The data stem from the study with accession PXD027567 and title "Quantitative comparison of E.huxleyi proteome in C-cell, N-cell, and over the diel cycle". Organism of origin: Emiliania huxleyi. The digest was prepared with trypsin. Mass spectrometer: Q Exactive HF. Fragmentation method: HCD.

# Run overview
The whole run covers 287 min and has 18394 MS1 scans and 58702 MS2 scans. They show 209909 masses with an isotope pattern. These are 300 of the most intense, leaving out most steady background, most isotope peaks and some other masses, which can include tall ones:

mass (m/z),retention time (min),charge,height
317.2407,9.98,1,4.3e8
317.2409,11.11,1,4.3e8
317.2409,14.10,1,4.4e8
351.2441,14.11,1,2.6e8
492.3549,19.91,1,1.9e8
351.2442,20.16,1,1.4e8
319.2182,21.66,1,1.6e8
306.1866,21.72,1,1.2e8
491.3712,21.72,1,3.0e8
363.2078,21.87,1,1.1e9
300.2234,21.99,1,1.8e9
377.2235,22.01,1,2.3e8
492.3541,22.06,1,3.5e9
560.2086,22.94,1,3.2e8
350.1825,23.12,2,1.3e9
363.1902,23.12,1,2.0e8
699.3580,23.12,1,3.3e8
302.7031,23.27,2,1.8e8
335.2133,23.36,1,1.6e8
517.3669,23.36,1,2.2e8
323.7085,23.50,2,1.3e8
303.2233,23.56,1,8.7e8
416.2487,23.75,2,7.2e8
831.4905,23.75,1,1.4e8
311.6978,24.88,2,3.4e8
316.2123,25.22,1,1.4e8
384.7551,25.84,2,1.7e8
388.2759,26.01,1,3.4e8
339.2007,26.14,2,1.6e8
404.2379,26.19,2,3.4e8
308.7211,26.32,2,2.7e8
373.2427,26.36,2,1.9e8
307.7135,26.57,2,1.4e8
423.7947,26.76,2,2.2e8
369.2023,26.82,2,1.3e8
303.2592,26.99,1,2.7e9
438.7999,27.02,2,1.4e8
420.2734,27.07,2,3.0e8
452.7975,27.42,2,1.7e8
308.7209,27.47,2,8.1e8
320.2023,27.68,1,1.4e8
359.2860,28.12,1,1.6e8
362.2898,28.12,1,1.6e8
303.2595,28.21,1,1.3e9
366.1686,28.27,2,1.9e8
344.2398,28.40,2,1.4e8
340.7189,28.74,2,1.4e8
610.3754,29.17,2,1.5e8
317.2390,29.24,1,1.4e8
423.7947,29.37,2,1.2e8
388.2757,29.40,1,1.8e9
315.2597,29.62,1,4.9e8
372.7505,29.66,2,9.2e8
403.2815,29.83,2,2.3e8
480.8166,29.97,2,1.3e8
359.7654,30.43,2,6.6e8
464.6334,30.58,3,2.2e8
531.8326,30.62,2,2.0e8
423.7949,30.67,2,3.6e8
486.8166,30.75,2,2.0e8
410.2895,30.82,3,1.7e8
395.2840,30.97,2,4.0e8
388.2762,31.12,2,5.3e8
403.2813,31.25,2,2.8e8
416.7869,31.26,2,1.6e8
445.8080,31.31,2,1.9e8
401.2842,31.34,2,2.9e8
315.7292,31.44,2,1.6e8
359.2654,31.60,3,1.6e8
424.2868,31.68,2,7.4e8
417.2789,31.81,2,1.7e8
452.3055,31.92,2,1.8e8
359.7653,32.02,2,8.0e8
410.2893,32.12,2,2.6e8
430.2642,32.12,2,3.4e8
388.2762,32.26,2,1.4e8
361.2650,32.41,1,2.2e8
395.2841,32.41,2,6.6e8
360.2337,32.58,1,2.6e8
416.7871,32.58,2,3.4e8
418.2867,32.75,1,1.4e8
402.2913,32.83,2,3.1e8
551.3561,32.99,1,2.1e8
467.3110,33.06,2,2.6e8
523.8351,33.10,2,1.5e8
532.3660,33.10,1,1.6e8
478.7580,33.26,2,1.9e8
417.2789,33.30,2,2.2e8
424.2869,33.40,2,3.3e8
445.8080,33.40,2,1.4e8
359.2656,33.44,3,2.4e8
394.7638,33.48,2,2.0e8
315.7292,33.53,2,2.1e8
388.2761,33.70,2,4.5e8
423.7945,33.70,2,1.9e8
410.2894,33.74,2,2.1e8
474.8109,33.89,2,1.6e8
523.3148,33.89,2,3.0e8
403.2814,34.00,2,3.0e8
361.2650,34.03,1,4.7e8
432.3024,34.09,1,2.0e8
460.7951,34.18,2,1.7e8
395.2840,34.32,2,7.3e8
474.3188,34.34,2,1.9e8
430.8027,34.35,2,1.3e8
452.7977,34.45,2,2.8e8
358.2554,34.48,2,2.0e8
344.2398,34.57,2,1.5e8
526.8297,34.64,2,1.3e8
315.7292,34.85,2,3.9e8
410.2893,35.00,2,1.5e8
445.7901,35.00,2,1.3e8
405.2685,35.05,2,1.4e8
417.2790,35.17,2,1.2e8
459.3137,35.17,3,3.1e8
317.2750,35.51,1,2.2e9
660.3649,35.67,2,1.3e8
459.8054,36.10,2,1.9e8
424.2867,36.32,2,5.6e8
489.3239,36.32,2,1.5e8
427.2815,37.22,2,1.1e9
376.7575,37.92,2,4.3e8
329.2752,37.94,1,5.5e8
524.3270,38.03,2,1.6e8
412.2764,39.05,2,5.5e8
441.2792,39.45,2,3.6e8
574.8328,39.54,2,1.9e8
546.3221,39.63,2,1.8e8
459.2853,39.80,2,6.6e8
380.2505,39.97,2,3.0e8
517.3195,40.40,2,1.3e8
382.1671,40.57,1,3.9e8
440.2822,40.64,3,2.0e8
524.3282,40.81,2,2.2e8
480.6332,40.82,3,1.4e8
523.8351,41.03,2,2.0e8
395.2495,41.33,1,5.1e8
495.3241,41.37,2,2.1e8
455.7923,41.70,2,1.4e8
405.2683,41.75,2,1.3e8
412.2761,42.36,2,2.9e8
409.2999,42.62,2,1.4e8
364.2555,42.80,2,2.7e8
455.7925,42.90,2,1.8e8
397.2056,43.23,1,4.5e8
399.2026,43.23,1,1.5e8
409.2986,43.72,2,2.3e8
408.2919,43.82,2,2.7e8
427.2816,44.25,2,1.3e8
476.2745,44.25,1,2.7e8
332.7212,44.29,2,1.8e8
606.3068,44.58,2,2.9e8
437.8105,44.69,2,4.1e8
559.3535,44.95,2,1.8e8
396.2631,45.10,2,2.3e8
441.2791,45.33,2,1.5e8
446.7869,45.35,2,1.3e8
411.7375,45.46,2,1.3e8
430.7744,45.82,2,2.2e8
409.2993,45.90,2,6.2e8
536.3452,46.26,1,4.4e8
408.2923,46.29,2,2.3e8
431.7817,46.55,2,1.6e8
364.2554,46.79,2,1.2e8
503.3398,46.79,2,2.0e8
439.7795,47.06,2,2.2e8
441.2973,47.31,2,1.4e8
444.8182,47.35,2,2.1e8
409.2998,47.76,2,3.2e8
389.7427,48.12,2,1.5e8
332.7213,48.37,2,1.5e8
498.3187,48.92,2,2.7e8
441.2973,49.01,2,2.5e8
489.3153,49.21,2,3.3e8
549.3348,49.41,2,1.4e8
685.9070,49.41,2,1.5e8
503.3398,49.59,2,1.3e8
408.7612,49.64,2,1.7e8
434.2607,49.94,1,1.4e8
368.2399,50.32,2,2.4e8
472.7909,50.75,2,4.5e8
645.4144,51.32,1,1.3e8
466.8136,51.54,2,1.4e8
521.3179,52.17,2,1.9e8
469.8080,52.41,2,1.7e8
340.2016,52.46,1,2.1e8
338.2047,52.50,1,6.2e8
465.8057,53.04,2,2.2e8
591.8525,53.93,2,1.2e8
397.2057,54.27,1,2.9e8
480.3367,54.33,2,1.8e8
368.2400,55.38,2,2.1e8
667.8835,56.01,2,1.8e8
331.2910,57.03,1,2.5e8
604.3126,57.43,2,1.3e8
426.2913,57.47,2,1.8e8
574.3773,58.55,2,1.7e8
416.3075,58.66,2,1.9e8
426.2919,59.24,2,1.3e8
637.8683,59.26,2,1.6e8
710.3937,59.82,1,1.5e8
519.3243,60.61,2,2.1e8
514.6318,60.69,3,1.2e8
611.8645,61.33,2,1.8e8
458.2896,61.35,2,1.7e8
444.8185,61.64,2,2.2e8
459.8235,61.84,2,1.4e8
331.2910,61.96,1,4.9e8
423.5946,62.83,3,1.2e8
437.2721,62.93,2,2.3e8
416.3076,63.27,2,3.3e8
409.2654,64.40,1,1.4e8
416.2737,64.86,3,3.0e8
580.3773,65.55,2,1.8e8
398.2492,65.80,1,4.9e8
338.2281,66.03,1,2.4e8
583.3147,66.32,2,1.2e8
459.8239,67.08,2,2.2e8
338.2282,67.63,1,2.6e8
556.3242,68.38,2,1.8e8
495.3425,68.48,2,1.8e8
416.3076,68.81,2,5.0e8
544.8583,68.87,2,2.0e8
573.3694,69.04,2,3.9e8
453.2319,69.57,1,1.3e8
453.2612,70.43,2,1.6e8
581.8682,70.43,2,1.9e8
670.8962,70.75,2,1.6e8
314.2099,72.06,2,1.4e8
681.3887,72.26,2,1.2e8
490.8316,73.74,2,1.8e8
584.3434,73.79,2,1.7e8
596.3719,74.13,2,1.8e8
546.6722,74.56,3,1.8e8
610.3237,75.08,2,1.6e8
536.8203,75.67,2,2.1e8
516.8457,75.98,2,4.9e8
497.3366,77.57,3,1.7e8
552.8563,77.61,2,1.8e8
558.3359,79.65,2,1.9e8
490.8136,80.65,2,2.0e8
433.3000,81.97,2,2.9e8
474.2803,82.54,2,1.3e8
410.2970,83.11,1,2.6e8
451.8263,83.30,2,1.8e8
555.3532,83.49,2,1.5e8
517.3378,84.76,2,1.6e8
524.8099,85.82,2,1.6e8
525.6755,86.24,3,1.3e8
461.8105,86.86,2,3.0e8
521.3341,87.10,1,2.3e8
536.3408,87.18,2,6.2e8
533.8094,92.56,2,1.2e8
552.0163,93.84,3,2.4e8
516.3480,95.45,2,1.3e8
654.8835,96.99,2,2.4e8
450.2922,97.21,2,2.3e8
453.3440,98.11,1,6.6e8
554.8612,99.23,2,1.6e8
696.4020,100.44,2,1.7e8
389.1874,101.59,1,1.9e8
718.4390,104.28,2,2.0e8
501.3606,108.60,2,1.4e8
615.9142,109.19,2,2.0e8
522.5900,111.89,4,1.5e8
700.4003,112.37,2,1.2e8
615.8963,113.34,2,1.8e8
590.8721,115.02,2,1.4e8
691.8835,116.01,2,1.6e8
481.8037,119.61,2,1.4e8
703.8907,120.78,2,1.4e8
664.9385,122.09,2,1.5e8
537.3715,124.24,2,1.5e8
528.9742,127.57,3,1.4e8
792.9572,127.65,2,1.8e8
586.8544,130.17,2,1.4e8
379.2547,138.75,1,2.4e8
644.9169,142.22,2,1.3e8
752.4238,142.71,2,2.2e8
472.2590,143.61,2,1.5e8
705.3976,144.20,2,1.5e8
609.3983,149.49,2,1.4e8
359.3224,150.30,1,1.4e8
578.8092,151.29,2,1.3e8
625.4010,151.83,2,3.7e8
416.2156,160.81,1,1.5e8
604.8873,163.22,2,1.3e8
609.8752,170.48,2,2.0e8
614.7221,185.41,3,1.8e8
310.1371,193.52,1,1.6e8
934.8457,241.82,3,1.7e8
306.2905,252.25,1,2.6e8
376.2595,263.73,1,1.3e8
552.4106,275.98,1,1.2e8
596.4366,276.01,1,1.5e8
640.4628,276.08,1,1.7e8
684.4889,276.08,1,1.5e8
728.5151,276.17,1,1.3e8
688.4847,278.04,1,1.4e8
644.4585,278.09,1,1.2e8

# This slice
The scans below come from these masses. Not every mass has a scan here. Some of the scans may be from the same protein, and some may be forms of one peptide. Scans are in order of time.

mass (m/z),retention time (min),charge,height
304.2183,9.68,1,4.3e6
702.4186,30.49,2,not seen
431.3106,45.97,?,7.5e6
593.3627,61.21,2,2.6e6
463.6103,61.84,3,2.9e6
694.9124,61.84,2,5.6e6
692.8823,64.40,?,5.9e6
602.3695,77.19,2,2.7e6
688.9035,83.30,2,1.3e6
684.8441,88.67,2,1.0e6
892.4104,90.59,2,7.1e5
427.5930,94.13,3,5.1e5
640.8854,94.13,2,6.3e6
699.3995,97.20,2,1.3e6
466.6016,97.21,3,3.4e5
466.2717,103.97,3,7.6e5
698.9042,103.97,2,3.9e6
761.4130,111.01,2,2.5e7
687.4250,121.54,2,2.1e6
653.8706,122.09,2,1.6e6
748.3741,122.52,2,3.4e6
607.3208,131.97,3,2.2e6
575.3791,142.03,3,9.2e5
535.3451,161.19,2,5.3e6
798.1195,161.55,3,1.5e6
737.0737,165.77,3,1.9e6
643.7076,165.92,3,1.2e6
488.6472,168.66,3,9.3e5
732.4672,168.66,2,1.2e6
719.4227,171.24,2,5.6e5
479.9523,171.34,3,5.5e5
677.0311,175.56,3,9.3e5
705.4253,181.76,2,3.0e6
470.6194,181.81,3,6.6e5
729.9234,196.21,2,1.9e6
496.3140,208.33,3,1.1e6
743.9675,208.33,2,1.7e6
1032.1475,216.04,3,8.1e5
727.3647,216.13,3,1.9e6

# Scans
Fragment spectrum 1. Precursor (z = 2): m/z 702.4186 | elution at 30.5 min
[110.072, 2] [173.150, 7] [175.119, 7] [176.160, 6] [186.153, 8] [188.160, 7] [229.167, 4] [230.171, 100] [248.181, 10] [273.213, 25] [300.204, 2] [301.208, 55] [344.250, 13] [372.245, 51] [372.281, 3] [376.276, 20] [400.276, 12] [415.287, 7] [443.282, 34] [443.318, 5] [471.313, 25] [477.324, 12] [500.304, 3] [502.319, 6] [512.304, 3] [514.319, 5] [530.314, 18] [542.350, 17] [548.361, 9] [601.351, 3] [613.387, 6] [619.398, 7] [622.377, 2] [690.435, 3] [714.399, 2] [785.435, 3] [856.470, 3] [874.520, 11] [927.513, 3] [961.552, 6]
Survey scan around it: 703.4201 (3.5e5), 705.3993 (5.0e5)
First choice: [TMT6plex]-AAASPSAAATK[TMT6plex] (confidence 99%)
Source protein: Uncharacterized protein (EMIHUDRAFT_210303, R1C2J9)
Peak assignments: y1 = 376.276, y2 = 477.324, y3 = 548.361, y4 = 619.398, y5 = 690.435, y7 = 874.520, y8 = 961.552, b1 = 301.208, b2 = 372.245, b3 = 443.282, b4 = 530.314, b6 = 714.399, b7 = 785.435, b8 = 856.470, b9 = 927.513, b4-H2O = 512.304, a1 = 273.213, a2 = 344.250, a3 = 415.287, a4 = 502.319, intact tag = 230.171

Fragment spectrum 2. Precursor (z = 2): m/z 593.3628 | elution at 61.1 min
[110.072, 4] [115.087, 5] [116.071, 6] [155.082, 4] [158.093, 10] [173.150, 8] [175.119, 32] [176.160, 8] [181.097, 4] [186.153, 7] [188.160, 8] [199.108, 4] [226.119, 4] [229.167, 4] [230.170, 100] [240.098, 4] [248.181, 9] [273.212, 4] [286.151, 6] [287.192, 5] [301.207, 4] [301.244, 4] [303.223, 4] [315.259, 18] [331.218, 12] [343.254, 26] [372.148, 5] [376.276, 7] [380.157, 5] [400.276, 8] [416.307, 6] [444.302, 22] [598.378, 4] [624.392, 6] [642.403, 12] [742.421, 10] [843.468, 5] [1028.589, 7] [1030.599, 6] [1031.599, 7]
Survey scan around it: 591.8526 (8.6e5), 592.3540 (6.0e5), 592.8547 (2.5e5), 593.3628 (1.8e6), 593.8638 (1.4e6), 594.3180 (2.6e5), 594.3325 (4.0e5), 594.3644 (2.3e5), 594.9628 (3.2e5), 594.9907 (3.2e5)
First choice: [TMT6plex]-LTPTLQQR (confidence 98%)
Source protein: Carboxypeptidase (EMIHUDRAFT_456517, R1FBK7)
Peak assignments: y1 = 175.119, y6 = 742.421, y7 = 843.468, b1 = 343.254, b2 = 444.302, b4 = 642.403, y1-NH3 = 158.093, y2-NH3 = 286.151, b4-H2O = 624.392, a1 = 315.259, a2 = 416.307, intact tag = 230.170

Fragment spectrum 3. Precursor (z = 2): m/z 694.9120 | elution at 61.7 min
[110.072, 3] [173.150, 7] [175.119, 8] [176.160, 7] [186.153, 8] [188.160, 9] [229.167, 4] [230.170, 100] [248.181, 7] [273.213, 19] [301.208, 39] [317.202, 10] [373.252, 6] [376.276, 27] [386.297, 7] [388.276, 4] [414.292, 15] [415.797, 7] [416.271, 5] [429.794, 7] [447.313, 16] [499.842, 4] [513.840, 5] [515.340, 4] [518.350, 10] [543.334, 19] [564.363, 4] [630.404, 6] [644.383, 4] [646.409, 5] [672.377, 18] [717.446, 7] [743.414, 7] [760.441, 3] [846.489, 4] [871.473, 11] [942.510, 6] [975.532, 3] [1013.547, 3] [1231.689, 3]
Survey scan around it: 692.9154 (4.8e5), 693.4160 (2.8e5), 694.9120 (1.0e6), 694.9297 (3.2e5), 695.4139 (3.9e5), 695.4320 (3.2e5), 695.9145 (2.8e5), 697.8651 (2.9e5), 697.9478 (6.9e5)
First choice: [TMT6plex]-ALEEAQAAK[TMT6plex] (confidence 99%)
Source protein: Uncharacterized protein (EMIHUDRAFT_253497, R1F897)
Peak assignments: y1 = 376.276, y2 = 447.313, y3 = 518.350, y4 = 646.409, y5 = 717.446, y6 = 846.489, y7 = 975.532, b1 = 301.208, b2 = 414.292, b3 = 543.334, b4 = 672.377, b5 = 743.414, b6 = 871.473, b7 = 942.510, b8 = 1013.547, a1 = 273.213, a2 = 386.297, a3 = 515.340, a4 = 644.383, intact tag = 230.170

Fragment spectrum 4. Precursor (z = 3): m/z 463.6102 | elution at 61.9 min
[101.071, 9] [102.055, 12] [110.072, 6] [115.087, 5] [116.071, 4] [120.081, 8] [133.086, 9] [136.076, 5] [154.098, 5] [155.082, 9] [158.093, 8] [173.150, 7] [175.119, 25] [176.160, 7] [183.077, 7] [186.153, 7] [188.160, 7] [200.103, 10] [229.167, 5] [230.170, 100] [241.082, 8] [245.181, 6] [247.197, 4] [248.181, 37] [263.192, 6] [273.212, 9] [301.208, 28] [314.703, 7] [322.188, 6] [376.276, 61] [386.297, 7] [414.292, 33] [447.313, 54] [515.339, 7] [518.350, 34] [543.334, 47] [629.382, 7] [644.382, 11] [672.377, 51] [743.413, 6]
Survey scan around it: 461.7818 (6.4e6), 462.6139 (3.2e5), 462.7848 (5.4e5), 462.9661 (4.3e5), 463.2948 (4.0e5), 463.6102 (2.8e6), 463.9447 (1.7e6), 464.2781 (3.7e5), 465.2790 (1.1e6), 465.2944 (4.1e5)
Same neutral mass as scan 3, at another charge and at about the same time. Recurring here: that scan's b1, b2, b3, b4, b5, y1, y2 and y3.
First choice: [TMT6plex]-ALEEAQAAK[TMT6plex] (confidence 99%)
Source protein: Uncharacterized protein (EMIHUDRAFT_253497, R1F897)
Peak assignments: y1 = 376.276, y2 = 447.313, y3 = 518.350, b1 = 301.208, b2 = 414.292, b3 = 543.334, b4 = 672.377, b5 = 743.413, y4-NH3 = 629.382, a1 = 273.212, a2 = 386.297, a3 = 515.339, a4 = 644.382, int AQ = 200.103, imm Q = 101.071, imm E = 102.055, intact tag = 230.170

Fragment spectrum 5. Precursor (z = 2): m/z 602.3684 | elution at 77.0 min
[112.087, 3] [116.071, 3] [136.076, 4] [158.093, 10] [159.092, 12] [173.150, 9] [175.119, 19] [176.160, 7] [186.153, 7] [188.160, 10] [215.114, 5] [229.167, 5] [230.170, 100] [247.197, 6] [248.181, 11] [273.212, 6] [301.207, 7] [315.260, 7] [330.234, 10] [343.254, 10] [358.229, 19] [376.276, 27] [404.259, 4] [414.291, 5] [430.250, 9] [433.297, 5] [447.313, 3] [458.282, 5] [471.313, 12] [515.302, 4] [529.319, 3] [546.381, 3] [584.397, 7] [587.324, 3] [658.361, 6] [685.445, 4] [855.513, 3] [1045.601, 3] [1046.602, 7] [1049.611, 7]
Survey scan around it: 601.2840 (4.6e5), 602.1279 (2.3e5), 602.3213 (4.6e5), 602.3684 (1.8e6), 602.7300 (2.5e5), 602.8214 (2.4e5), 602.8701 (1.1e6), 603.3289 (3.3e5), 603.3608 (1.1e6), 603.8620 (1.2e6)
First choice: [TMT6plex]-QLLTSTVGR (confidence 99%)
Source protein: Glycosyltransferase, family 20 (EMIHUDRAFT_558042, R1ENE1)
Peak assignments: y1 = 175.119, b1 = 358.229, b2 = 471.313, b3 = 584.397, b4 = 685.445, y1-NH3 = 158.093, y2-NH3 = 215.114, b6-H2O = 855.513, a1 = 330.234, imm R-NH3 = 112.087, intact tag = 230.170

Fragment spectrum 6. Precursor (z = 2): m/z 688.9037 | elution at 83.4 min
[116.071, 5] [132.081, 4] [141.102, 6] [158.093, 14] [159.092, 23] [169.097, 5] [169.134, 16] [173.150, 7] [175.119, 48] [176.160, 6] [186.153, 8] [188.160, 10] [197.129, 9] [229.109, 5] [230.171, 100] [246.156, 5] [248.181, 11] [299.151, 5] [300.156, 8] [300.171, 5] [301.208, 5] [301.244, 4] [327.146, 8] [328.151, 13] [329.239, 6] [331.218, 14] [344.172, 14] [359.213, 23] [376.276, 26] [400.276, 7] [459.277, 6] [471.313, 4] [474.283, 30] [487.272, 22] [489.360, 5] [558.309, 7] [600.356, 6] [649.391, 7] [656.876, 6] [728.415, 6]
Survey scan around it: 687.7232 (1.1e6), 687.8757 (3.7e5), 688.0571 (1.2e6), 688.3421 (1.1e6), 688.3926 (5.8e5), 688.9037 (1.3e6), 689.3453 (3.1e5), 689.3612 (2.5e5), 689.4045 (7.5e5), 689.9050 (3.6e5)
First choice: [TMT6plex]-EQLQC[Carbamidomethyl]LK[TMT6plex] (confidence 80%)
Source protein: Carboxypeptidase (EMIHUDRAFT_456517, R1FBK7), if the peptide is right
Peak assignments: y1 = 376.276, y2 = 489.360, y3 = 649.391, b1 = 359.213, b2 = 487.272, b3 = 600.356, b4 = 728.415, a1 = 331.218, a2 = 459.277, intact tag = 230.171

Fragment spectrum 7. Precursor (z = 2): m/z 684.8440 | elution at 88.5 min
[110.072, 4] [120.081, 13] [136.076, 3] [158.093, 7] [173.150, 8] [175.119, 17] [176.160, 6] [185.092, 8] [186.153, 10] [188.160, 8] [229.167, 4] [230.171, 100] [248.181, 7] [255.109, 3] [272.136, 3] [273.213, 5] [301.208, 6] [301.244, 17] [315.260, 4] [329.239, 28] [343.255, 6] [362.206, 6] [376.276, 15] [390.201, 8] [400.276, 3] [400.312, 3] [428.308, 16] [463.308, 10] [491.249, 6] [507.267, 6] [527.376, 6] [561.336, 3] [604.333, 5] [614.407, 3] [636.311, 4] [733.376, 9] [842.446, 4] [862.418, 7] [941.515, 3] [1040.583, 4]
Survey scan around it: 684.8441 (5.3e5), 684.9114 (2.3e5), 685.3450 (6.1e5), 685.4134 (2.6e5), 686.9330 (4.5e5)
First choice: [TMT6plex]-C[Carbamidomethyl]TLEEFANR (confidence 99%)
Source protein: Glycosyltransferase, family 20 (EMIHUDRAFT_558042, R1ENE1)
Peak assignments: y1 = 175.119, y4 = 507.267, y5 = 636.311, b1 = 390.201, b2 = 491.249, b3 = 604.333, b4 = 733.376, b5 = 862.418, y1-NH3 = 158.093, y2-NH3 = 272.136, a1 = 362.206, imm F = 120.081, intact tag = 230.171

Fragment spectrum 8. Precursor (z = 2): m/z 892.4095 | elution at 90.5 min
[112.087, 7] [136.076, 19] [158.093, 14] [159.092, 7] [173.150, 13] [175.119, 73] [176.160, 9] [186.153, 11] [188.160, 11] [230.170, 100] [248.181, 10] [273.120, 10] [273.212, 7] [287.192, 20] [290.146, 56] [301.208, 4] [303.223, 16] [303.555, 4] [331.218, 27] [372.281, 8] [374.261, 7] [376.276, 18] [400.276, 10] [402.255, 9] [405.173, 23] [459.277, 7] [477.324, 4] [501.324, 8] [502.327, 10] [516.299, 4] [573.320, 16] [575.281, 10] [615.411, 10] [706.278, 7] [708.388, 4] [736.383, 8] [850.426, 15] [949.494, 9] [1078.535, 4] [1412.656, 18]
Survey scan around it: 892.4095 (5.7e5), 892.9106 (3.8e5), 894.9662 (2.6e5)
First choice: [TMT6plex]-TAGGGYNVEWDDDR (confidence 99%)
Source protein: Glycosyltransferase, family 20 (EMIHUDRAFT_558042, R1ENE1)
Peak assignments: y1 = 175.119, y2 = 290.146, y3 = 405.173, y5 = 706.278, b1 = 331.218, b2 = 402.255, b3 = 459.277, b4 = 516.299, b5 = 573.320, b6 = 736.383, b7 = 850.426, b8 = 949.494, b9 = 1078.535, y1-NH3 = 158.093, y2-NH3 = 273.120, a1 = 303.223, a2 = 374.261, a6 = 708.388, imm R-NH3 = 112.087, imm Y = 136.076, imm W = 159.092, intact tag = 230.170

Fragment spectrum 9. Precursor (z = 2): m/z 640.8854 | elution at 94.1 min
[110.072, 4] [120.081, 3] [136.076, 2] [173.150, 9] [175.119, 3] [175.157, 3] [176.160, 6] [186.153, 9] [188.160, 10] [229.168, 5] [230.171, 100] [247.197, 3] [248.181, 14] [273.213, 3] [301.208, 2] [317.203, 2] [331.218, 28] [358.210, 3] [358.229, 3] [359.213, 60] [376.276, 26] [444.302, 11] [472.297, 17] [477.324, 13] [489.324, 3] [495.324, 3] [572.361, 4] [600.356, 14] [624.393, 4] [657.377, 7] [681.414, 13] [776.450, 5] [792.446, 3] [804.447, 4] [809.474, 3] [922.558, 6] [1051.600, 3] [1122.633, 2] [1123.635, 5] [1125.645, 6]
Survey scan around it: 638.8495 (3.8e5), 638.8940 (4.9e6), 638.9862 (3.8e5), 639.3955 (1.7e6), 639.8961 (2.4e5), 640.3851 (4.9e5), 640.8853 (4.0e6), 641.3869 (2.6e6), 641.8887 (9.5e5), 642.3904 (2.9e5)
First choice: [TMT6plex]-EIQGFTK[TMT6plex] (confidence 99%)
Source protein: Uncharacterized protein (EMIHUDRAFT_253497, R1F897)
Peak assignments: y1 = 376.276, y2 = 477.324, y3 = 624.393, y4 = 681.414, y5 = 809.474, y6 = 922.558, b1 = 359.213, b2 = 472.297, b3 = 600.356, b4 = 657.377, b5 = 804.447, y5-NH3 = 792.446, a1 = 331.218, a2 = 444.302, a3 = 572.361, a5 = 776.450, imm F = 120.081, intact tag = 230.171

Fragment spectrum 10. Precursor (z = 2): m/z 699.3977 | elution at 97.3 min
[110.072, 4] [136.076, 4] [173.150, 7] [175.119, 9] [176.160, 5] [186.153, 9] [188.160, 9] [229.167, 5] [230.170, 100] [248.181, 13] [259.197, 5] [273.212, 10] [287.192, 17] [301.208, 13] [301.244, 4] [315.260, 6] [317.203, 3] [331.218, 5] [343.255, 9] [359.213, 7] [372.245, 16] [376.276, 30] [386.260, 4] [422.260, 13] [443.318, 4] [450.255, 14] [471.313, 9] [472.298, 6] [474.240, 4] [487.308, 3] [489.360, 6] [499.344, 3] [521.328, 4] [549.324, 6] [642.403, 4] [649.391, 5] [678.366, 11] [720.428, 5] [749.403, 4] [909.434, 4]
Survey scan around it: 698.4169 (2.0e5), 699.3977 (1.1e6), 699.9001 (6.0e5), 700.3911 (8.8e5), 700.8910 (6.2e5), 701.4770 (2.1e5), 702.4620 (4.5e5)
First choice: [TMT6plex]-GYVEAC[Carbamidomethyl]LK[TMT6plex] (confidence 99%)
Source protein: Glycosyltransferase, family 20 (EMIHUDRAFT_558042, R1ENE1)
Peak assignments: y1 = 376.276, y2 = 489.360, y3 = 649.391, y4 = 720.428, b1 = 287.192, b2 = 450.255, b3 = 549.324, b4 = 678.366, b5 = 749.403, b6 = 909.434, a1 = 259.197, a2 = 422.260, a3 = 521.328, imm Y = 136.076, intact tag = 230.170

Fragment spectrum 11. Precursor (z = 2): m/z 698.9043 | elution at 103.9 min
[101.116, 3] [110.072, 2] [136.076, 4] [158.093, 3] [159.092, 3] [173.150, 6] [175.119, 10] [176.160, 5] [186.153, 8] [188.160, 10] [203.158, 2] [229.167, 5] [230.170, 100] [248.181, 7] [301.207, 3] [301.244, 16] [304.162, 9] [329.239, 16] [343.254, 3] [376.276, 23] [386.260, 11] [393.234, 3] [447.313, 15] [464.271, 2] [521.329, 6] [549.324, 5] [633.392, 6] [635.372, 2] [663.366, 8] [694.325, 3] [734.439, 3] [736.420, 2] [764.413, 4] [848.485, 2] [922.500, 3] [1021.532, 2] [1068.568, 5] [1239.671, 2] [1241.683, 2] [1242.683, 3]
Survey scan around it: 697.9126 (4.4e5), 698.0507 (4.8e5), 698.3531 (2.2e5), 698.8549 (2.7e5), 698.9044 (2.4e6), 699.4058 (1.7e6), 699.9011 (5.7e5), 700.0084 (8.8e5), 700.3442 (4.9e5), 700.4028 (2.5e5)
First choice: [TMT6plex]-VGYNTWAK[TMT6plex] (confidence 99%)
Source protein: Cytochrome c oxidase subunit 1 (cox1, Q6VEE8)
Peak assignments: y1 = 376.276, y2 = 447.313, y3 = 633.392, y4 = 734.439, y5 = 848.485, y7 = 1068.568, b1 = 329.239, b2 = 386.260, b3 = 549.324, b4 = 663.366, b5 = 764.413, b7 = 1021.532, a1 = 301.244, a3 = 521.329, a4 = 635.372, a5 = 736.420, imm Y = 136.076, imm W = 159.092, intact tag = 230.170

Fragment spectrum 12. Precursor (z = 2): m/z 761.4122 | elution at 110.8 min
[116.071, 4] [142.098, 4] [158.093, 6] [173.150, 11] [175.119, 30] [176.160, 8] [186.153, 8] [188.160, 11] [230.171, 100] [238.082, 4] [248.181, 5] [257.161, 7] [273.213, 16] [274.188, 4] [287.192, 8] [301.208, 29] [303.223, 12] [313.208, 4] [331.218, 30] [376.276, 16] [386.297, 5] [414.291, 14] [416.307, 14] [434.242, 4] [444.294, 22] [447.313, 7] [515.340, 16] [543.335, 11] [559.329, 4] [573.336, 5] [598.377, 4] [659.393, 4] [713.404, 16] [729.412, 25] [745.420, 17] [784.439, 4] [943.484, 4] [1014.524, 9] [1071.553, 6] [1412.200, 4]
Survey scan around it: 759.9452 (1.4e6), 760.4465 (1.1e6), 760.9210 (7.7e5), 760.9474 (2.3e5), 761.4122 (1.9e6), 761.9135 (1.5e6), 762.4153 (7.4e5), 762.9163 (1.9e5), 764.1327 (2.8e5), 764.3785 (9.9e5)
First choice: no confident match

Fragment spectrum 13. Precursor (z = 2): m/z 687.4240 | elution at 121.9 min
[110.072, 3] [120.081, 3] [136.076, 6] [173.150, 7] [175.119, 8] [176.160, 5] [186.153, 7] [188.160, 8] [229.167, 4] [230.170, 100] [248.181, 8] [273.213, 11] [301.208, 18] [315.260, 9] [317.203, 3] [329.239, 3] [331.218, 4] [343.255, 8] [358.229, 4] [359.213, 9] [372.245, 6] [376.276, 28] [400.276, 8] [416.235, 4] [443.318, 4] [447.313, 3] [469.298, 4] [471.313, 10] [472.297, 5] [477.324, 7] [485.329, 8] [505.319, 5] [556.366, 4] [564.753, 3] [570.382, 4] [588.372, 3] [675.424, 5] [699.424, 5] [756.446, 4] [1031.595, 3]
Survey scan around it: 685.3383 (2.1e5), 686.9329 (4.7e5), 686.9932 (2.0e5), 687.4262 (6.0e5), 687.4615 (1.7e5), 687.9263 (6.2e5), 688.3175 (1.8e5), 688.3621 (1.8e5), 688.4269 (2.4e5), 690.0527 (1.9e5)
First choice: [TMT6plex]-IGAVEGIEK[TMT6plex] (confidence 99%)
Source protein: FAD dependent oxidoreductase domain-containing protein (EMIHUDRAFT_461482, R1BWH5)
Peak assignments: y1 = 376.276, y2 = 505.319, y4 = 675.424, y8 = 1031.595, b1 = 343.255, b2 = 400.276, b3 = 471.313, b4 = 570.382, b5 = 699.424, b6 = 756.446, a1 = 315.260, a3 = 443.318, intact tag = 230.170

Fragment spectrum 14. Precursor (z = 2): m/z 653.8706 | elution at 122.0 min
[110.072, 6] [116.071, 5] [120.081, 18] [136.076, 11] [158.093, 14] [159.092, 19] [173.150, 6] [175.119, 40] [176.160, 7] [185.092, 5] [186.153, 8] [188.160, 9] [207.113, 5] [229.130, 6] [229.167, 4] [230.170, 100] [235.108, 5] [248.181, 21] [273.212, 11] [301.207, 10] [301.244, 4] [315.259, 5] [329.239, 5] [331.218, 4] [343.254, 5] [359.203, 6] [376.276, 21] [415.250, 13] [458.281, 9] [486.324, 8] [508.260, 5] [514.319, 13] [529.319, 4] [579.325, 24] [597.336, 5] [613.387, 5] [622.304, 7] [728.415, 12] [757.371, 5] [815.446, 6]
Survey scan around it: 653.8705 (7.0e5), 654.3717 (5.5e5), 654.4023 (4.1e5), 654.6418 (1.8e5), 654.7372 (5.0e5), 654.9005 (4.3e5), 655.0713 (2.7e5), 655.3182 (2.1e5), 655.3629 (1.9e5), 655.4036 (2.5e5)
First choice: [TMT6plex]-ANVVDSFVAR (confidence 99%)
Source protein: Amine oxidase domain-containing protein (EHUX00137_LOCUS42589, A0A7S3TSG6)
Peak assignments: y1 = 175.119, y5 = 579.325, b1 = 301.207, b2 = 415.250, b3 = 514.319, b4 = 613.387, b5 = 728.415, b6 = 815.446, y1-NH3 = 158.093, y2-NH3 = 229.130, a1 = 273.212, a3 = 486.324, imm F = 120.081, intact tag = 230.170

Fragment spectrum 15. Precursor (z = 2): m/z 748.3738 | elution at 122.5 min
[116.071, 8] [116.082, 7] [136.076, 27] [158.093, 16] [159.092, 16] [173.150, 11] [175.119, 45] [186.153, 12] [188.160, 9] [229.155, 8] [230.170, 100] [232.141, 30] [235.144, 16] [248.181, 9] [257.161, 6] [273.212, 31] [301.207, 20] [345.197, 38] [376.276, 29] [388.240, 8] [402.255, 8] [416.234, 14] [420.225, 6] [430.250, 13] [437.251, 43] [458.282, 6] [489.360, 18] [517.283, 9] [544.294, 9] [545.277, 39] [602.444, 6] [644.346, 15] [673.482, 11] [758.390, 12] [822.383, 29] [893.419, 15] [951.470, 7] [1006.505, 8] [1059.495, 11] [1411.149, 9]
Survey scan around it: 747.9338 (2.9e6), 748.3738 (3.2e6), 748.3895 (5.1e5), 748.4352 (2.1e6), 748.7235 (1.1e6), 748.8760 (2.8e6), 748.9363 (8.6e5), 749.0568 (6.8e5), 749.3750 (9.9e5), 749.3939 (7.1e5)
First choice: [TMT6plex]-DAEVNWDYVR (confidence 99%)
Source protein: Uncharacterized protein (EMIHUDRAFT_463509, R1ECY5)
Peak assignments: y1 = 175.119, y3 = 437.251, y7 = 951.470, b1 = 345.197, b2 = 416.234, b3 = 545.277, b4 = 644.346, b5 = 758.390, b7 = 1059.495, y1-NH3 = 158.093, y2-NH3 = 257.161, y3-NH3 = 420.225, a2 = 388.240, a3 = 517.283, imm Y = 136.076, imm W = 159.092, intact tag = 230.170
Apparently also in the isolation window: [TMT6plex]-AEGGYDAILK[TMT6plex] (2+, m/z 747.93): y1 = 376.276, b2 = 430.250, y2 = 489.360, b4 = 544.294, y3 = 602.444, y4 = 673.482, b6 = 822.383, b7 = 893.419, b8 = 1006.505

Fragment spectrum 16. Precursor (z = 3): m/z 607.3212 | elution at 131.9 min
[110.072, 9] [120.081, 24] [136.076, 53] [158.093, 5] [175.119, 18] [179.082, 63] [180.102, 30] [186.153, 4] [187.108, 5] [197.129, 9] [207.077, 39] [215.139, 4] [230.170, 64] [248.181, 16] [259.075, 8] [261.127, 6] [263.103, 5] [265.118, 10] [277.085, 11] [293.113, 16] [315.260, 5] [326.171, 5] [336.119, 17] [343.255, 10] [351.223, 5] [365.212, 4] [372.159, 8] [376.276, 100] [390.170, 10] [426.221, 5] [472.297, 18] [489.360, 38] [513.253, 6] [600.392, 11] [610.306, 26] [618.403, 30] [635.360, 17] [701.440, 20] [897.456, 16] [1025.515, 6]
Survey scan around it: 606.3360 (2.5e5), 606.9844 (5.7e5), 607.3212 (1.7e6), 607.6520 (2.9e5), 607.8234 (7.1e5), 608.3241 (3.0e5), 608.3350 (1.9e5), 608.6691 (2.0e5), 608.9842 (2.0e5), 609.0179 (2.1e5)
First choice: [TMT6plex]-LEYFDAGALPSHNR picked at isotope +1 (confidence 99%)
Source protein: Uncharacterized protein (EMIHUDRAFT_206468, R1EEV2)
Peak assignments: y1 = 175.119, y3 = 426.221, y4 = 513.253, y5 = 610.306, b1 = 343.255, b2 = 472.297, b3 = 635.360, b5 = 897.456, b7 = 1025.515, y1-NH3 = 158.093, a1 = 315.260, imm H = 110.072, imm F = 120.081, imm Y = 136.076, intact tag = 230.170

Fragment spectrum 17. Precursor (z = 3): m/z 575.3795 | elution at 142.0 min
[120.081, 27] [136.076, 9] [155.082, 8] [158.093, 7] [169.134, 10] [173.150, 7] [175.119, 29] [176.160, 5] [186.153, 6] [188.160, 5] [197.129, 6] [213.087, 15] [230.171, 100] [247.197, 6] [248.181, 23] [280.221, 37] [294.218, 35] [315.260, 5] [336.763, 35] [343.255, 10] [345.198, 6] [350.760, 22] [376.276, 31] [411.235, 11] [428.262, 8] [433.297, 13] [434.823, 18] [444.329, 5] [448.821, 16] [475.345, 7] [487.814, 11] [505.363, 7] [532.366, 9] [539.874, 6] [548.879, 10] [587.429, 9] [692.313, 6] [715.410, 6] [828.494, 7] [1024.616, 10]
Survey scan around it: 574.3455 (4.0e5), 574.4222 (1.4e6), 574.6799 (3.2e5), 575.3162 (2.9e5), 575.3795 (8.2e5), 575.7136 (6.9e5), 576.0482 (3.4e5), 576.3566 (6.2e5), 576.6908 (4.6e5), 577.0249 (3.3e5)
First choice: [TMT6plex]-K[TMT6plex]IPVLSVTPGVR (confidence 99%)
Source protein: FAD dependent oxidoreductase domain-containing protein (EMIHUDRAFT_461482, R1BWH5)
Peak assignments: y1 = 175.119, y4 = 428.262, y7 = 715.410, y8 = 828.494, y10 = 1024.616, b1 = 587.429, b1++ = 294.218, b2++ = 350.760, b4++ = 448.821, b5++ = 505.363, b6++ = 548.879, y1-NH3 = 158.093, y4-NH3 = 411.235, b6-H2O++ = 539.874, intact tag = 230.171

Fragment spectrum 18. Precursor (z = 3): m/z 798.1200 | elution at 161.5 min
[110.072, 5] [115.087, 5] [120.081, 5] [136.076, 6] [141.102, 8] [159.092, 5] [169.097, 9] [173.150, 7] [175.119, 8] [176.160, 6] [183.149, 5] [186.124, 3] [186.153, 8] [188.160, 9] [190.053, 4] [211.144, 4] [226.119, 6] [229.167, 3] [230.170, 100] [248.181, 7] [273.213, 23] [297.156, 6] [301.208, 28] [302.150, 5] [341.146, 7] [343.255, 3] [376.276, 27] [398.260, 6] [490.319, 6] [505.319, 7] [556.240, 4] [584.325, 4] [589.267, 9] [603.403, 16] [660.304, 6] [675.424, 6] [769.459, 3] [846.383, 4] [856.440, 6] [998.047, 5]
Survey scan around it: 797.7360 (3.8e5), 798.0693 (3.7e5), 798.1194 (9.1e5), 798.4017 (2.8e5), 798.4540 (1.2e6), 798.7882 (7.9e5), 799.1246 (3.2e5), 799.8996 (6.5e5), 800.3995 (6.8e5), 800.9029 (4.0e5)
First choice: none found

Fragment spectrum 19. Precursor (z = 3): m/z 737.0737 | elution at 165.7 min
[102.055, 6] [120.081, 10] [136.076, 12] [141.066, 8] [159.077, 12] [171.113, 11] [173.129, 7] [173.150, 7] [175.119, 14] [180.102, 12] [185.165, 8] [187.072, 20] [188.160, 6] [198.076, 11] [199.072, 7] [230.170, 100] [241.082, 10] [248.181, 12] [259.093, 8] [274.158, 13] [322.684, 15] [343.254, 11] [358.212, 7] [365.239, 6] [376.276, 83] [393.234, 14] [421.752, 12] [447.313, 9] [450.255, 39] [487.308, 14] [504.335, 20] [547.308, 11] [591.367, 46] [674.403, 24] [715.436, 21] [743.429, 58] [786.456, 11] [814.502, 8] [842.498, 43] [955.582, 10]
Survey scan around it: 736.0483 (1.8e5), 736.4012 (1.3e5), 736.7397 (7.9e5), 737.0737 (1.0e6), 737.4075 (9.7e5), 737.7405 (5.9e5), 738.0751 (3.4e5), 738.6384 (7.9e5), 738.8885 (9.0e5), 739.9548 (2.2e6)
First choice: [TMT6plex]-YGPPVVIGEESLM[Oxidation]SQK[TMT6plex] picked at isotope +1 (confidence 99%)
Source protein: Uncharacterized protein (EMIHUDRAFT_463509, R1ECY5)
Peak assignments: y1 = 376.276, y2 = 504.335, y3 = 591.367, b1 = 393.234, b2 = 450.255, b3 = 547.308, b5 = 743.429, b6 = 842.498, b7 = 955.582, y2-NH3 = 487.308, y4-CH4SO = 674.403, a1 = 365.239, a5 = 715.436, a6 = 814.502, int GE-CO = 159.077, int IG = 171.113, int GE = 187.072, int EE-H2O = 241.082, int EE = 259.093, imm E = 102.055, imm Y = 136.076, intact tag = 230.170

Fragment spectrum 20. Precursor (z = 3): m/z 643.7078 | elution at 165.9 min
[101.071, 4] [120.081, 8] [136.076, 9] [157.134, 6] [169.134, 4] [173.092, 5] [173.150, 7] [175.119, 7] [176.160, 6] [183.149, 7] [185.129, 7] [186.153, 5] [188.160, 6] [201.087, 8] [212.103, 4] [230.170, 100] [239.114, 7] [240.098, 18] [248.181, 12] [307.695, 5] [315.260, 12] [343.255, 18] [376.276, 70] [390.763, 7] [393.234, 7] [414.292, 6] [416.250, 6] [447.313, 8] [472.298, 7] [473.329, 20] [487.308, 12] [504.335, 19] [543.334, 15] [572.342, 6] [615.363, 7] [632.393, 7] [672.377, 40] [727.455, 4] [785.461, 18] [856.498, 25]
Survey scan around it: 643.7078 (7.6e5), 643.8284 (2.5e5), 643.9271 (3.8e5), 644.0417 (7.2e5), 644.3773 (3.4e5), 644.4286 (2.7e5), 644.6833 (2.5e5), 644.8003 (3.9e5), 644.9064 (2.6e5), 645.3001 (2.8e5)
First choice: [TMT6plex]-LEAEIALAEQQQK[TMT6plex] (confidence 99%)
Source protein: Uncharacterized protein (EMIHUDRAFT_210303, R1C2J9)
Peak assignments: y1 = 376.276, y2 = 504.335, y3 = 632.393, b1 = 343.255, b2 = 472.298, b3 = 543.334, b4 = 672.377, b5 = 785.461, b6 = 856.498, y2-NH3 = 487.308, y3-NH3 = 615.363, a1 = 315.260, int IA-CO = 157.134, int EA-CO = 173.092, int IA = 185.129, int EA = 201.087, imm Q = 101.071, intact tag = 230.170

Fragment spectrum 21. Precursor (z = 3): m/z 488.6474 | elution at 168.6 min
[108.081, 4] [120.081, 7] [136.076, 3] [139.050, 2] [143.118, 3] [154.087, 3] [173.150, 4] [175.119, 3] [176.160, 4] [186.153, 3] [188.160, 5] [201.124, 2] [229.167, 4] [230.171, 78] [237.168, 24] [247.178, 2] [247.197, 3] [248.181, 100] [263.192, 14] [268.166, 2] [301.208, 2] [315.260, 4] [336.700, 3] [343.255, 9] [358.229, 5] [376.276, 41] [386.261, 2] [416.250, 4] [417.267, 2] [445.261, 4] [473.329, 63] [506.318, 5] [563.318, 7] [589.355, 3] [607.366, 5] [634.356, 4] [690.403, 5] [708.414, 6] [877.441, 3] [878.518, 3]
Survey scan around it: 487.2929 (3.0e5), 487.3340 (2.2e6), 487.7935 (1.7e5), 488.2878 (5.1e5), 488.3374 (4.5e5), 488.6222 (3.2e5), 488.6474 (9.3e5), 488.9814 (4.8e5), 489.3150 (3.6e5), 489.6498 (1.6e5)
First choice: [TMT6plex]-LYTTIGIPK[TMT6plex] (confidence 99%)
Source protein: Carboxypeptidase (EMIHUDRAFT_456517, R1FBK7)
Peak assignments: y1 = 376.276, y2 = 473.329, y2++ = 237.168, b1 = 343.255, b2 = 506.318, b3 = 607.366, b4 = 708.414, b6 = 878.518, b3-H2O = 589.355, b4-H2O = 690.403, a1 = 315.260, int GIP = 268.166, imm Y = 136.076, intact tag = 230.171

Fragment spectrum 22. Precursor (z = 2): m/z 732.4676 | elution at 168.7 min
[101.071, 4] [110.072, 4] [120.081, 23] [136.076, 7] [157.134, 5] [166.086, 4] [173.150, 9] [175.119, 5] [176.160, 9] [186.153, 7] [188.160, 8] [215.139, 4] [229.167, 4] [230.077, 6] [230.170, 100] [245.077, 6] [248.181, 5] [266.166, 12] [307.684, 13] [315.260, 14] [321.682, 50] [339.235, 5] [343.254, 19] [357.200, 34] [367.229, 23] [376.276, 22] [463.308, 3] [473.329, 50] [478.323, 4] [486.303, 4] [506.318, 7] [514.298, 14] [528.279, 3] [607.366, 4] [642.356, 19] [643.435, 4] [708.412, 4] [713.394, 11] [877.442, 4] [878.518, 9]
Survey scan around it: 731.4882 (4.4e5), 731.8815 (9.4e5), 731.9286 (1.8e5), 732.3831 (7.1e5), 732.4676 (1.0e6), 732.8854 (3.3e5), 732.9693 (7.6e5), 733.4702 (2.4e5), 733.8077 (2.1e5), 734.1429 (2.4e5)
Same neutral mass as scan 21, at another charge and at about the same time. The peaks in common include scan 21's b1, b2, b3, b4, b6, y1 and y2.
First choice: [TMT6plex]-LYTTIGIPK[TMT6plex] (confidence 99%)
Source protein: Carboxypeptidase (EMIHUDRAFT_456517, R1FBK7)
Peak assignments: y1 = 376.276, y2 = 473.329, y4 = 643.435, b1 = 343.254, b2 = 506.318, b3 = 607.366, b4 = 708.412, b6 = 878.518, a1 = 315.260, a2 = 478.323, imm Y = 136.076, intact tag = 230.170

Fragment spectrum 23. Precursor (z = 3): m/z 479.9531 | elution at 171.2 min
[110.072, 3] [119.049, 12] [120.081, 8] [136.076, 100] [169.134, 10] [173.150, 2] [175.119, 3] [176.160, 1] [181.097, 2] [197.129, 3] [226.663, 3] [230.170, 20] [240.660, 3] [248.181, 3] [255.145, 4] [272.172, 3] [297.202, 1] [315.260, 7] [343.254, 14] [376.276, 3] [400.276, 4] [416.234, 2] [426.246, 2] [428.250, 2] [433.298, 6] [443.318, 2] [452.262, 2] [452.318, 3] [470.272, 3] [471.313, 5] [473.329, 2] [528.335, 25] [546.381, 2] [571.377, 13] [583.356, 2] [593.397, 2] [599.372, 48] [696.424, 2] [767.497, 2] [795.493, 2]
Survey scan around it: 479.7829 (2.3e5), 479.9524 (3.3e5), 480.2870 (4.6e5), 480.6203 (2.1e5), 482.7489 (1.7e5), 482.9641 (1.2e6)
First choice: [TMT6plex]-LHLFDIPTPR (confidence 99%)
Source protein: Uncharacterized protein (EMIHUDRAFT_206468, R1EEV2)
Peak assignments: y1 = 175.119, y2 = 272.172, y4 = 470.272, y5 = 583.356, b1 = 343.254, b2++ = 240.660, b3 = 593.397, b3++ = 297.202, b5++ = 428.250, y2-NH3 = 255.145, y4-H2O = 452.262, a1 = 315.260, a2 = 452.318, imm H = 110.072, imm F = 120.081, intact tag = 230.170

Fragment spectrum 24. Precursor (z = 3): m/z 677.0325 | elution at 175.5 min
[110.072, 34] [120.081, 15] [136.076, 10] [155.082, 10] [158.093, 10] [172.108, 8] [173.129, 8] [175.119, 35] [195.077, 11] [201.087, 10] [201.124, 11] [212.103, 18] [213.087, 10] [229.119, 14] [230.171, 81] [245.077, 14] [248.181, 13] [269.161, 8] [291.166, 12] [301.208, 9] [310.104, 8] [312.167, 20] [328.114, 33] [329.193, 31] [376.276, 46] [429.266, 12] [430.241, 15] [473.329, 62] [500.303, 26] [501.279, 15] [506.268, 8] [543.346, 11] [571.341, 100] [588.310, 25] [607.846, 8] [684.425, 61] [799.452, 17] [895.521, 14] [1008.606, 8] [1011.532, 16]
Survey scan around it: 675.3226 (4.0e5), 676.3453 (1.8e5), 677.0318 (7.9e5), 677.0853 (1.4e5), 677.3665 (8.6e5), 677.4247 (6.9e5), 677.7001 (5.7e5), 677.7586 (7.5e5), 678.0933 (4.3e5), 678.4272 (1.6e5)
First choice: [TMT6plex]-AQAAIDETVAEISATPGR (confidence 99%)
Source protein: Uncharacterized protein (EMIHUDRAFT_210303, R1C2J9)
Peak assignments: y1 = 175.119, y3 = 329.193, y4 = 430.241, y5 = 501.279, y6 = 588.310, b1 = 301.208, b2 = 429.266, b3 = 500.303, b4 = 571.341, b5 = 684.425, b6 = 799.452, y1-NH3 = 158.093, y3-NH3 = 312.167, b8-H2O = 1011.532, a4 = 543.346, int PG = 155.082, int TV-CO = 173.129, int AE = 201.087, int TV = 201.124, int ID = 229.119, int DE = 245.077, intact tag = 230.171

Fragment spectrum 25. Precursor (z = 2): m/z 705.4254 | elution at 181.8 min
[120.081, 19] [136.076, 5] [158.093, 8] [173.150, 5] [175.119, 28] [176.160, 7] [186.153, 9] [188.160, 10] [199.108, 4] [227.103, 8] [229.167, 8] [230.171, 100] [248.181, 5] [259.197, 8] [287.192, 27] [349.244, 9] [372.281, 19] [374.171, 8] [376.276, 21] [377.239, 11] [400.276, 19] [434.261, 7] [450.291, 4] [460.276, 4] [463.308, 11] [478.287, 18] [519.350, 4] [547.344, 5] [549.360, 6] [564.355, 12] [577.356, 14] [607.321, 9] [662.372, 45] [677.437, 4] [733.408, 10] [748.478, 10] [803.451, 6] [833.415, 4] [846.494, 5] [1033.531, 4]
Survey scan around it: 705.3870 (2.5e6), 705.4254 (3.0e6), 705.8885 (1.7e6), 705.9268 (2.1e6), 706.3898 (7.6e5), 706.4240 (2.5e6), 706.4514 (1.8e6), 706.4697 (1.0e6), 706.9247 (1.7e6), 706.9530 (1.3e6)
First choice: [TMT6plex]-GLFDALTSK[TMT6plex] (confidence 99%)
Source protein: Uncharacterized protein (EMIHUDRAFT_463509, R1ECY5)
Peak assignments: y1 = 376.276, y2 = 463.308, y3 = 564.355, y4 = 677.437, y5 = 748.478, b1 = 287.192, b2 = 400.276, b3 = 547.344, b4 = 662.372, b5 = 733.408, b6 = 846.494, a1 = 259.197, a2 = 372.281, a3 = 519.350, imm F = 120.081, intact tag = 230.171

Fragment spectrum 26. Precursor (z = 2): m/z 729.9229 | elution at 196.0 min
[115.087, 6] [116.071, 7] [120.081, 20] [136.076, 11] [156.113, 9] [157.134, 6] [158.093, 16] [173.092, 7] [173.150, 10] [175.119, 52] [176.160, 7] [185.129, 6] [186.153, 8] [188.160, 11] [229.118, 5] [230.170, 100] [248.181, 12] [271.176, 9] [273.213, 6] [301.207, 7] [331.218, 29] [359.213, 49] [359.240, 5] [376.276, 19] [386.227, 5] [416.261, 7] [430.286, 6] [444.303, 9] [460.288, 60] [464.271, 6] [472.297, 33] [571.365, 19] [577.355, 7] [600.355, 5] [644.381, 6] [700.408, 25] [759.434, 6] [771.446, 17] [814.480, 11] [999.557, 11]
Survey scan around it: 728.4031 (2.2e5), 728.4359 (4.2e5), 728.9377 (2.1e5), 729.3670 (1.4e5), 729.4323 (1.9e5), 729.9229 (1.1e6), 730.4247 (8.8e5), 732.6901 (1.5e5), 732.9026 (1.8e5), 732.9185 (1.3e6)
First choice: [TMT6plex]-ELVEALDTALR (confidence 99%)
Source protein: Glycosyltransferase, family 20 (EMIHUDRAFT_558042, R1ENE1)
Peak assignments: y1 = 175.119, y3 = 359.240, y4 = 460.288, y7 = 759.434, b1 = 359.213, b2 = 472.297, b3 = 571.365, b4 = 700.408, b5 = 771.446, b7 = 999.557, y1-NH3 = 158.093, y2-NH3 = 271.176, a1 = 331.218, a2 = 444.303, int AL-CO = 157.134, int TA = 173.092, int AL = 185.129, int VE = 229.118, intact tag = 230.170

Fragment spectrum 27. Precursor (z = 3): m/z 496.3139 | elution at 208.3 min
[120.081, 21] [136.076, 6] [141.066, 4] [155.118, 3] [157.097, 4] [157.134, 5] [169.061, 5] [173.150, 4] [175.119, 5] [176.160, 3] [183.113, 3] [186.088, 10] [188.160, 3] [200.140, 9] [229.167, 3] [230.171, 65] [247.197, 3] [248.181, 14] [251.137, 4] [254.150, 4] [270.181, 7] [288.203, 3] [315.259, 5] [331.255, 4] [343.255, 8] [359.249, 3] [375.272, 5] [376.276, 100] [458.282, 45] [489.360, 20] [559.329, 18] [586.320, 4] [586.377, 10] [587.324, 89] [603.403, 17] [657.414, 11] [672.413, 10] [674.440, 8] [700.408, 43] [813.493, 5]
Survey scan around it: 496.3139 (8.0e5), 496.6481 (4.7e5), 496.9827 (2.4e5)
First choice: [TMT6plex]-LDEIIANIK[TMT6plex] (confidence 99%)
Source protein: Carboxypeptidase (EMIHUDRAFT_456517, R1FBK7)
Peak assignments: y1 = 376.276, y2 = 489.360, y3 = 603.403, y4 = 674.440, b1 = 343.255, b2 = 458.282, b3 = 587.324, b4 = 700.408, b5 = 813.493, y1-NH3 = 359.249, y3-NH3 = 586.377, y4-NH3 = 657.414, a1 = 315.259, a3 = 559.329, a4 = 672.413, int AN = 186.088, intact tag = 230.171

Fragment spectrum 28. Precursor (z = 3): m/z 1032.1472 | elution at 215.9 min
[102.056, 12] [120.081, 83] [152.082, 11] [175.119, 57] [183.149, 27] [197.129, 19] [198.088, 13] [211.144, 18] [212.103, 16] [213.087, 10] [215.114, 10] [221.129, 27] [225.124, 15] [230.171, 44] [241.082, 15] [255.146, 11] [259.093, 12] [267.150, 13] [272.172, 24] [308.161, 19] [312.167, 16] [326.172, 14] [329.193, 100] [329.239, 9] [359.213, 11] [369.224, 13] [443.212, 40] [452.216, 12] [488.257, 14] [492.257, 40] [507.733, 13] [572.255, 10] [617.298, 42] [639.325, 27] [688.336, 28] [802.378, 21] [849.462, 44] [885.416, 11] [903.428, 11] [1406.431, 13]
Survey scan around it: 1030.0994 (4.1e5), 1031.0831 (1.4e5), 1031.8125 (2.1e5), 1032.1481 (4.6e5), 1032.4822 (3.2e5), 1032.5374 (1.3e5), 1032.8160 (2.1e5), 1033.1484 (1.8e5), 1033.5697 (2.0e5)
First choice: [TMT6plex]-EEEANTEEITFFDSNSGDPLFYGPR picked at isotope +1 (confidence 99%)
Source protein: Uncharacterized protein (EMIHUDRAFT_463509, R1ECY5)
Peak assignments: y1 = 175.119, y2 = 272.172, y3 = 329.193, y4 = 492.257, y5 = 639.325, y7 = 849.462, b1 = 359.213, b2 = 488.257, b3 = 617.298, b4 = 688.336, b5 = 802.378, b6 = 903.428, y2-NH3 = 255.146, y3-NH3 = 312.167, b6-H2O = 885.416, int PL-CO = 183.149, int PL = 211.144, int DP = 213.087, int EE-H2O = 241.082, int EE = 259.093, int DPL = 326.172, imm E = 102.056, imm F = 120.081, intact tag = 230.171

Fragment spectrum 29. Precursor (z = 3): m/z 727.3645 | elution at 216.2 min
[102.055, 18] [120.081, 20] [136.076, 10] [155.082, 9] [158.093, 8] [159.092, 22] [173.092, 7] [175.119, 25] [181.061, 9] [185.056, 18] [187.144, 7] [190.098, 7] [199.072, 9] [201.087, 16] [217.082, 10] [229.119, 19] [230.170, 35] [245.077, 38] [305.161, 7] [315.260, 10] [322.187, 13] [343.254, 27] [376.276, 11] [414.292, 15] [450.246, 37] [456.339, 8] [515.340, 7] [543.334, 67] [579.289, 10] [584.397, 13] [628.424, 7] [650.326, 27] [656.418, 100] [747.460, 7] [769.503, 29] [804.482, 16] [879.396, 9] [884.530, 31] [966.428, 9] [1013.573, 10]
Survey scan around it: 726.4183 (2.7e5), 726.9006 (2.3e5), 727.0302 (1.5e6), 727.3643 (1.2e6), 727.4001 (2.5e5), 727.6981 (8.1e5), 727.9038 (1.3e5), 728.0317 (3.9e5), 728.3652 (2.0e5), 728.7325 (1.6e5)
First choice: [TMT6plex]-LAELLDEAESGGDAEGAFR picked at isotope +1 (confidence 99%)
Source protein: Carboxypeptidase (EMIHUDRAFT_456517, R1FBK7)
Peak assignments: y1 = 175.119, y2 = 322.187, y4 = 450.246, y5 = 579.289, y6 = 650.326, y9 = 879.396, y10 = 966.428, b1 = 343.254, b2 = 414.292, b3 = 543.334, b4 = 656.418, b5 = 769.503, b6 = 884.530, b7 = 1013.573, y1-NH3 = 158.093, y2-NH3 = 305.161, a1 = 315.260, a3 = 515.340, a4 = 628.424, int AE-CO = 173.092, int ES-H2O = 199.072, int AE = 201.087, int ES = 217.082, int LD = 229.119, int DE = 245.077, imm E = 102.055, imm F = 120.081, intact tag = 230.170

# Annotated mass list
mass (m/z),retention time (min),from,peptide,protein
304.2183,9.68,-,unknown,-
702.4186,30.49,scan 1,[TMT6plex]-AAASPSAAATK[TMT6plex],Uncharacterized protein (R1C2J9)
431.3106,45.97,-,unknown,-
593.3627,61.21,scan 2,[TMT6plex]-LTPTLQQR,Carboxypeptidase (R1FBK7)
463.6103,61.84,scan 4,[TMT6plex]-ALEEAQAAK[TMT6plex],Uncharacterized protein (R1F897)
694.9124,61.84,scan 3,[TMT6plex]-ALEEAQAAK[TMT6plex],Uncharacterized protein (R1F897)
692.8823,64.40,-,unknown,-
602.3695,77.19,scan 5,[TMT6plex]-QLLTSTVGR,"Glycosyltransferase, family 20 (R1ENE1)"
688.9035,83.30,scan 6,[TMT6plex]-EQLQC[Carbamidomethyl]LK[TMT6plex] (uncertain),"Carboxypeptidase (R1FBK7), if the peptide is right"
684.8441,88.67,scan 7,[TMT6plex]-C[Carbamidomethyl]TLEEFANR,"Glycosyltransferase, family 20 (R1ENE1)"
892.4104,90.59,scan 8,[TMT6plex]-TAGGGYNVEWDDDR,"Glycosyltransferase, family 20 (R1ENE1)"
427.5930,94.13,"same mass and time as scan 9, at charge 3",[TMT6plex]-EIQGFTK[TMT6plex],Uncharacterized protein (R1F897)
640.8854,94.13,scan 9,[TMT6plex]-EIQGFTK[TMT6plex],Uncharacterized protein (R1F897)
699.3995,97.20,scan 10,[TMT6plex]-GYVEAC[Carbamidomethyl]LK[TMT6plex],"Glycosyltransferase, family 20 (R1ENE1)"
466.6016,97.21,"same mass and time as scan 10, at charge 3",[TMT6plex]-GYVEAC[Carbamidomethyl]LK[TMT6plex],"Glycosyltransferase, family 20 (R1ENE1)"
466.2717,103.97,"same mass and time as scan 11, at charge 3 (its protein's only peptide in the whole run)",[TMT6plex]-VGYNTWAK[TMT6plex],cox1 (rests on one peptide)
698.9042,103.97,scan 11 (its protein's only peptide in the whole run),[TMT6plex]-VGYNTWAK[TMT6plex],cox1 (rests on one peptide)
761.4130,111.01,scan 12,unknown,-
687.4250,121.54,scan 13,[TMT6plex]-IGAVEGIEK[TMT6plex],FAD dependent oxidoreductase domain-containing protein (R1BWH5)
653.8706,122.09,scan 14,[TMT6plex]-ANVVDSFVAR,Amine oxidase domain-containing protein (A0A7S3TSG6)
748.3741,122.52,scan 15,[TMT6plex]-DAEVNWDYVR,Uncharacterized protein (R1ECY5)
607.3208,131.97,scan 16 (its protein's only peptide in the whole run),[TMT6plex]-LEYFDAGALPSHNR picked at isotope +1,Uncharacterized protein (R1EEV2) (rests on one peptide)
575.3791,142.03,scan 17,[TMT6plex]-K[TMT6plex]IPVLSVTPGVR,FAD dependent oxidoreductase domain-containing protein (R1BWH5)
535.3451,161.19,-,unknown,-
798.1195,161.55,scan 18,unknown,-
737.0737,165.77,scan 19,[TMT6plex]-YGPPVVIGEESLM[Oxidation]SQK[TMT6plex] picked at isotope +1,Uncharacterized protein (R1ECY5)
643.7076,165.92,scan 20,[TMT6plex]-LEAEIALAEQQQK[TMT6plex],Uncharacterized protein (R1C2J9)
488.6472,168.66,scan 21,[TMT6plex]-LYTTIGIPK[TMT6plex],Carboxypeptidase (R1FBK7)
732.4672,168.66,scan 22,[TMT6plex]-LYTTIGIPK[TMT6plex],Carboxypeptidase (R1FBK7)
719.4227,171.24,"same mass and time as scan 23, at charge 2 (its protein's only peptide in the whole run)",[TMT6plex]-LHLFDIPTPR,Uncharacterized protein (R1EEV2) (rests on one peptide)
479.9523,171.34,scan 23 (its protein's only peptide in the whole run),[TMT6plex]-LHLFDIPTPR,Uncharacterized protein (R1EEV2) (rests on one peptide)
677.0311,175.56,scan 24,[TMT6plex]-AQAAIDETVAEISATPGR,Uncharacterized protein (R1C2J9)
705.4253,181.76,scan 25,[TMT6plex]-GLFDALTSK[TMT6plex],Uncharacterized protein (R1ECY5)
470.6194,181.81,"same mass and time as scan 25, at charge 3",[TMT6plex]-GLFDALTSK[TMT6plex],Uncharacterized protein (R1ECY5)
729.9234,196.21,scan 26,[TMT6plex]-ELVEALDTALR,"Glycosyltransferase, family 20 (R1ENE1)"
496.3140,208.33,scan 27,[TMT6plex]-LDEIIANIK[TMT6plex],Carboxypeptidase (R1FBK7)
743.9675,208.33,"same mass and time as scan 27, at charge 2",[TMT6plex]-LDEIIANIK[TMT6plex],Carboxypeptidase (R1FBK7)
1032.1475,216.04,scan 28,[TMT6plex]-EEEANTEEITFFDSNSGDPLFYGPR picked at isotope +1,Uncharacterized protein (R1ECY5)
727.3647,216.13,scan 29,[TMT6plex]-LAELLDEAESGGDAEGAFR picked at isotope +1,Carboxypeptidase (R1FBK7)

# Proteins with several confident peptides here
- Scans 1, 20 and 24: 3 peptides of Uncharacterized protein (EMIHUDRAFT_210303, R1C2J9). These scans cover residues 116-126 and 279-309 of its 350 residues.
- Scans 2, 21, 22, 27 and 29: 4 peptides of Carboxypeptidase (EMIHUDRAFT_456517, R1FBK7). These scans cover residues 456-463, 668-695 and 731-739 of its 743 residues. Scan 6 may belong here too.
- Scans 3, 4 and 9: 2 peptides of Uncharacterized protein (EMIHUDRAFT_253497, R1F897). These scans cover residues 50-65 of its 291 residues.
- Scans 5, 7, 8, 10 and 26: 5 peptides of Glycosyltransferase, family 20 (EMIHUDRAFT_558042, R1ENE1). These scans cover residues 96-109, 544-554, 574-582, 813-820 and 872-880 of its 943 residues.
- Scans 13 and 17: 2 peptides of FAD dependent oxidoreductase domain-containing protein (EMIHUDRAFT_461482, R1BWH5). These scans cover residues 89-100 and 151-159 of its 390 residues.
- Scans 15, 19, 25 and 28: 4 peptides of Uncharacterized protein (EMIHUDRAFT_463509, R1ECY5). These scans cover residues 339-347, 351-366, 414-438 and 459-468 of its 519 residues.
- Scans 16 and 23: 2 peptides of Uncharacterized protein (EMIHUDRAFT_206468, R1EEV2). These scans cover residues 544-557 and 706-715 of its 827 residues.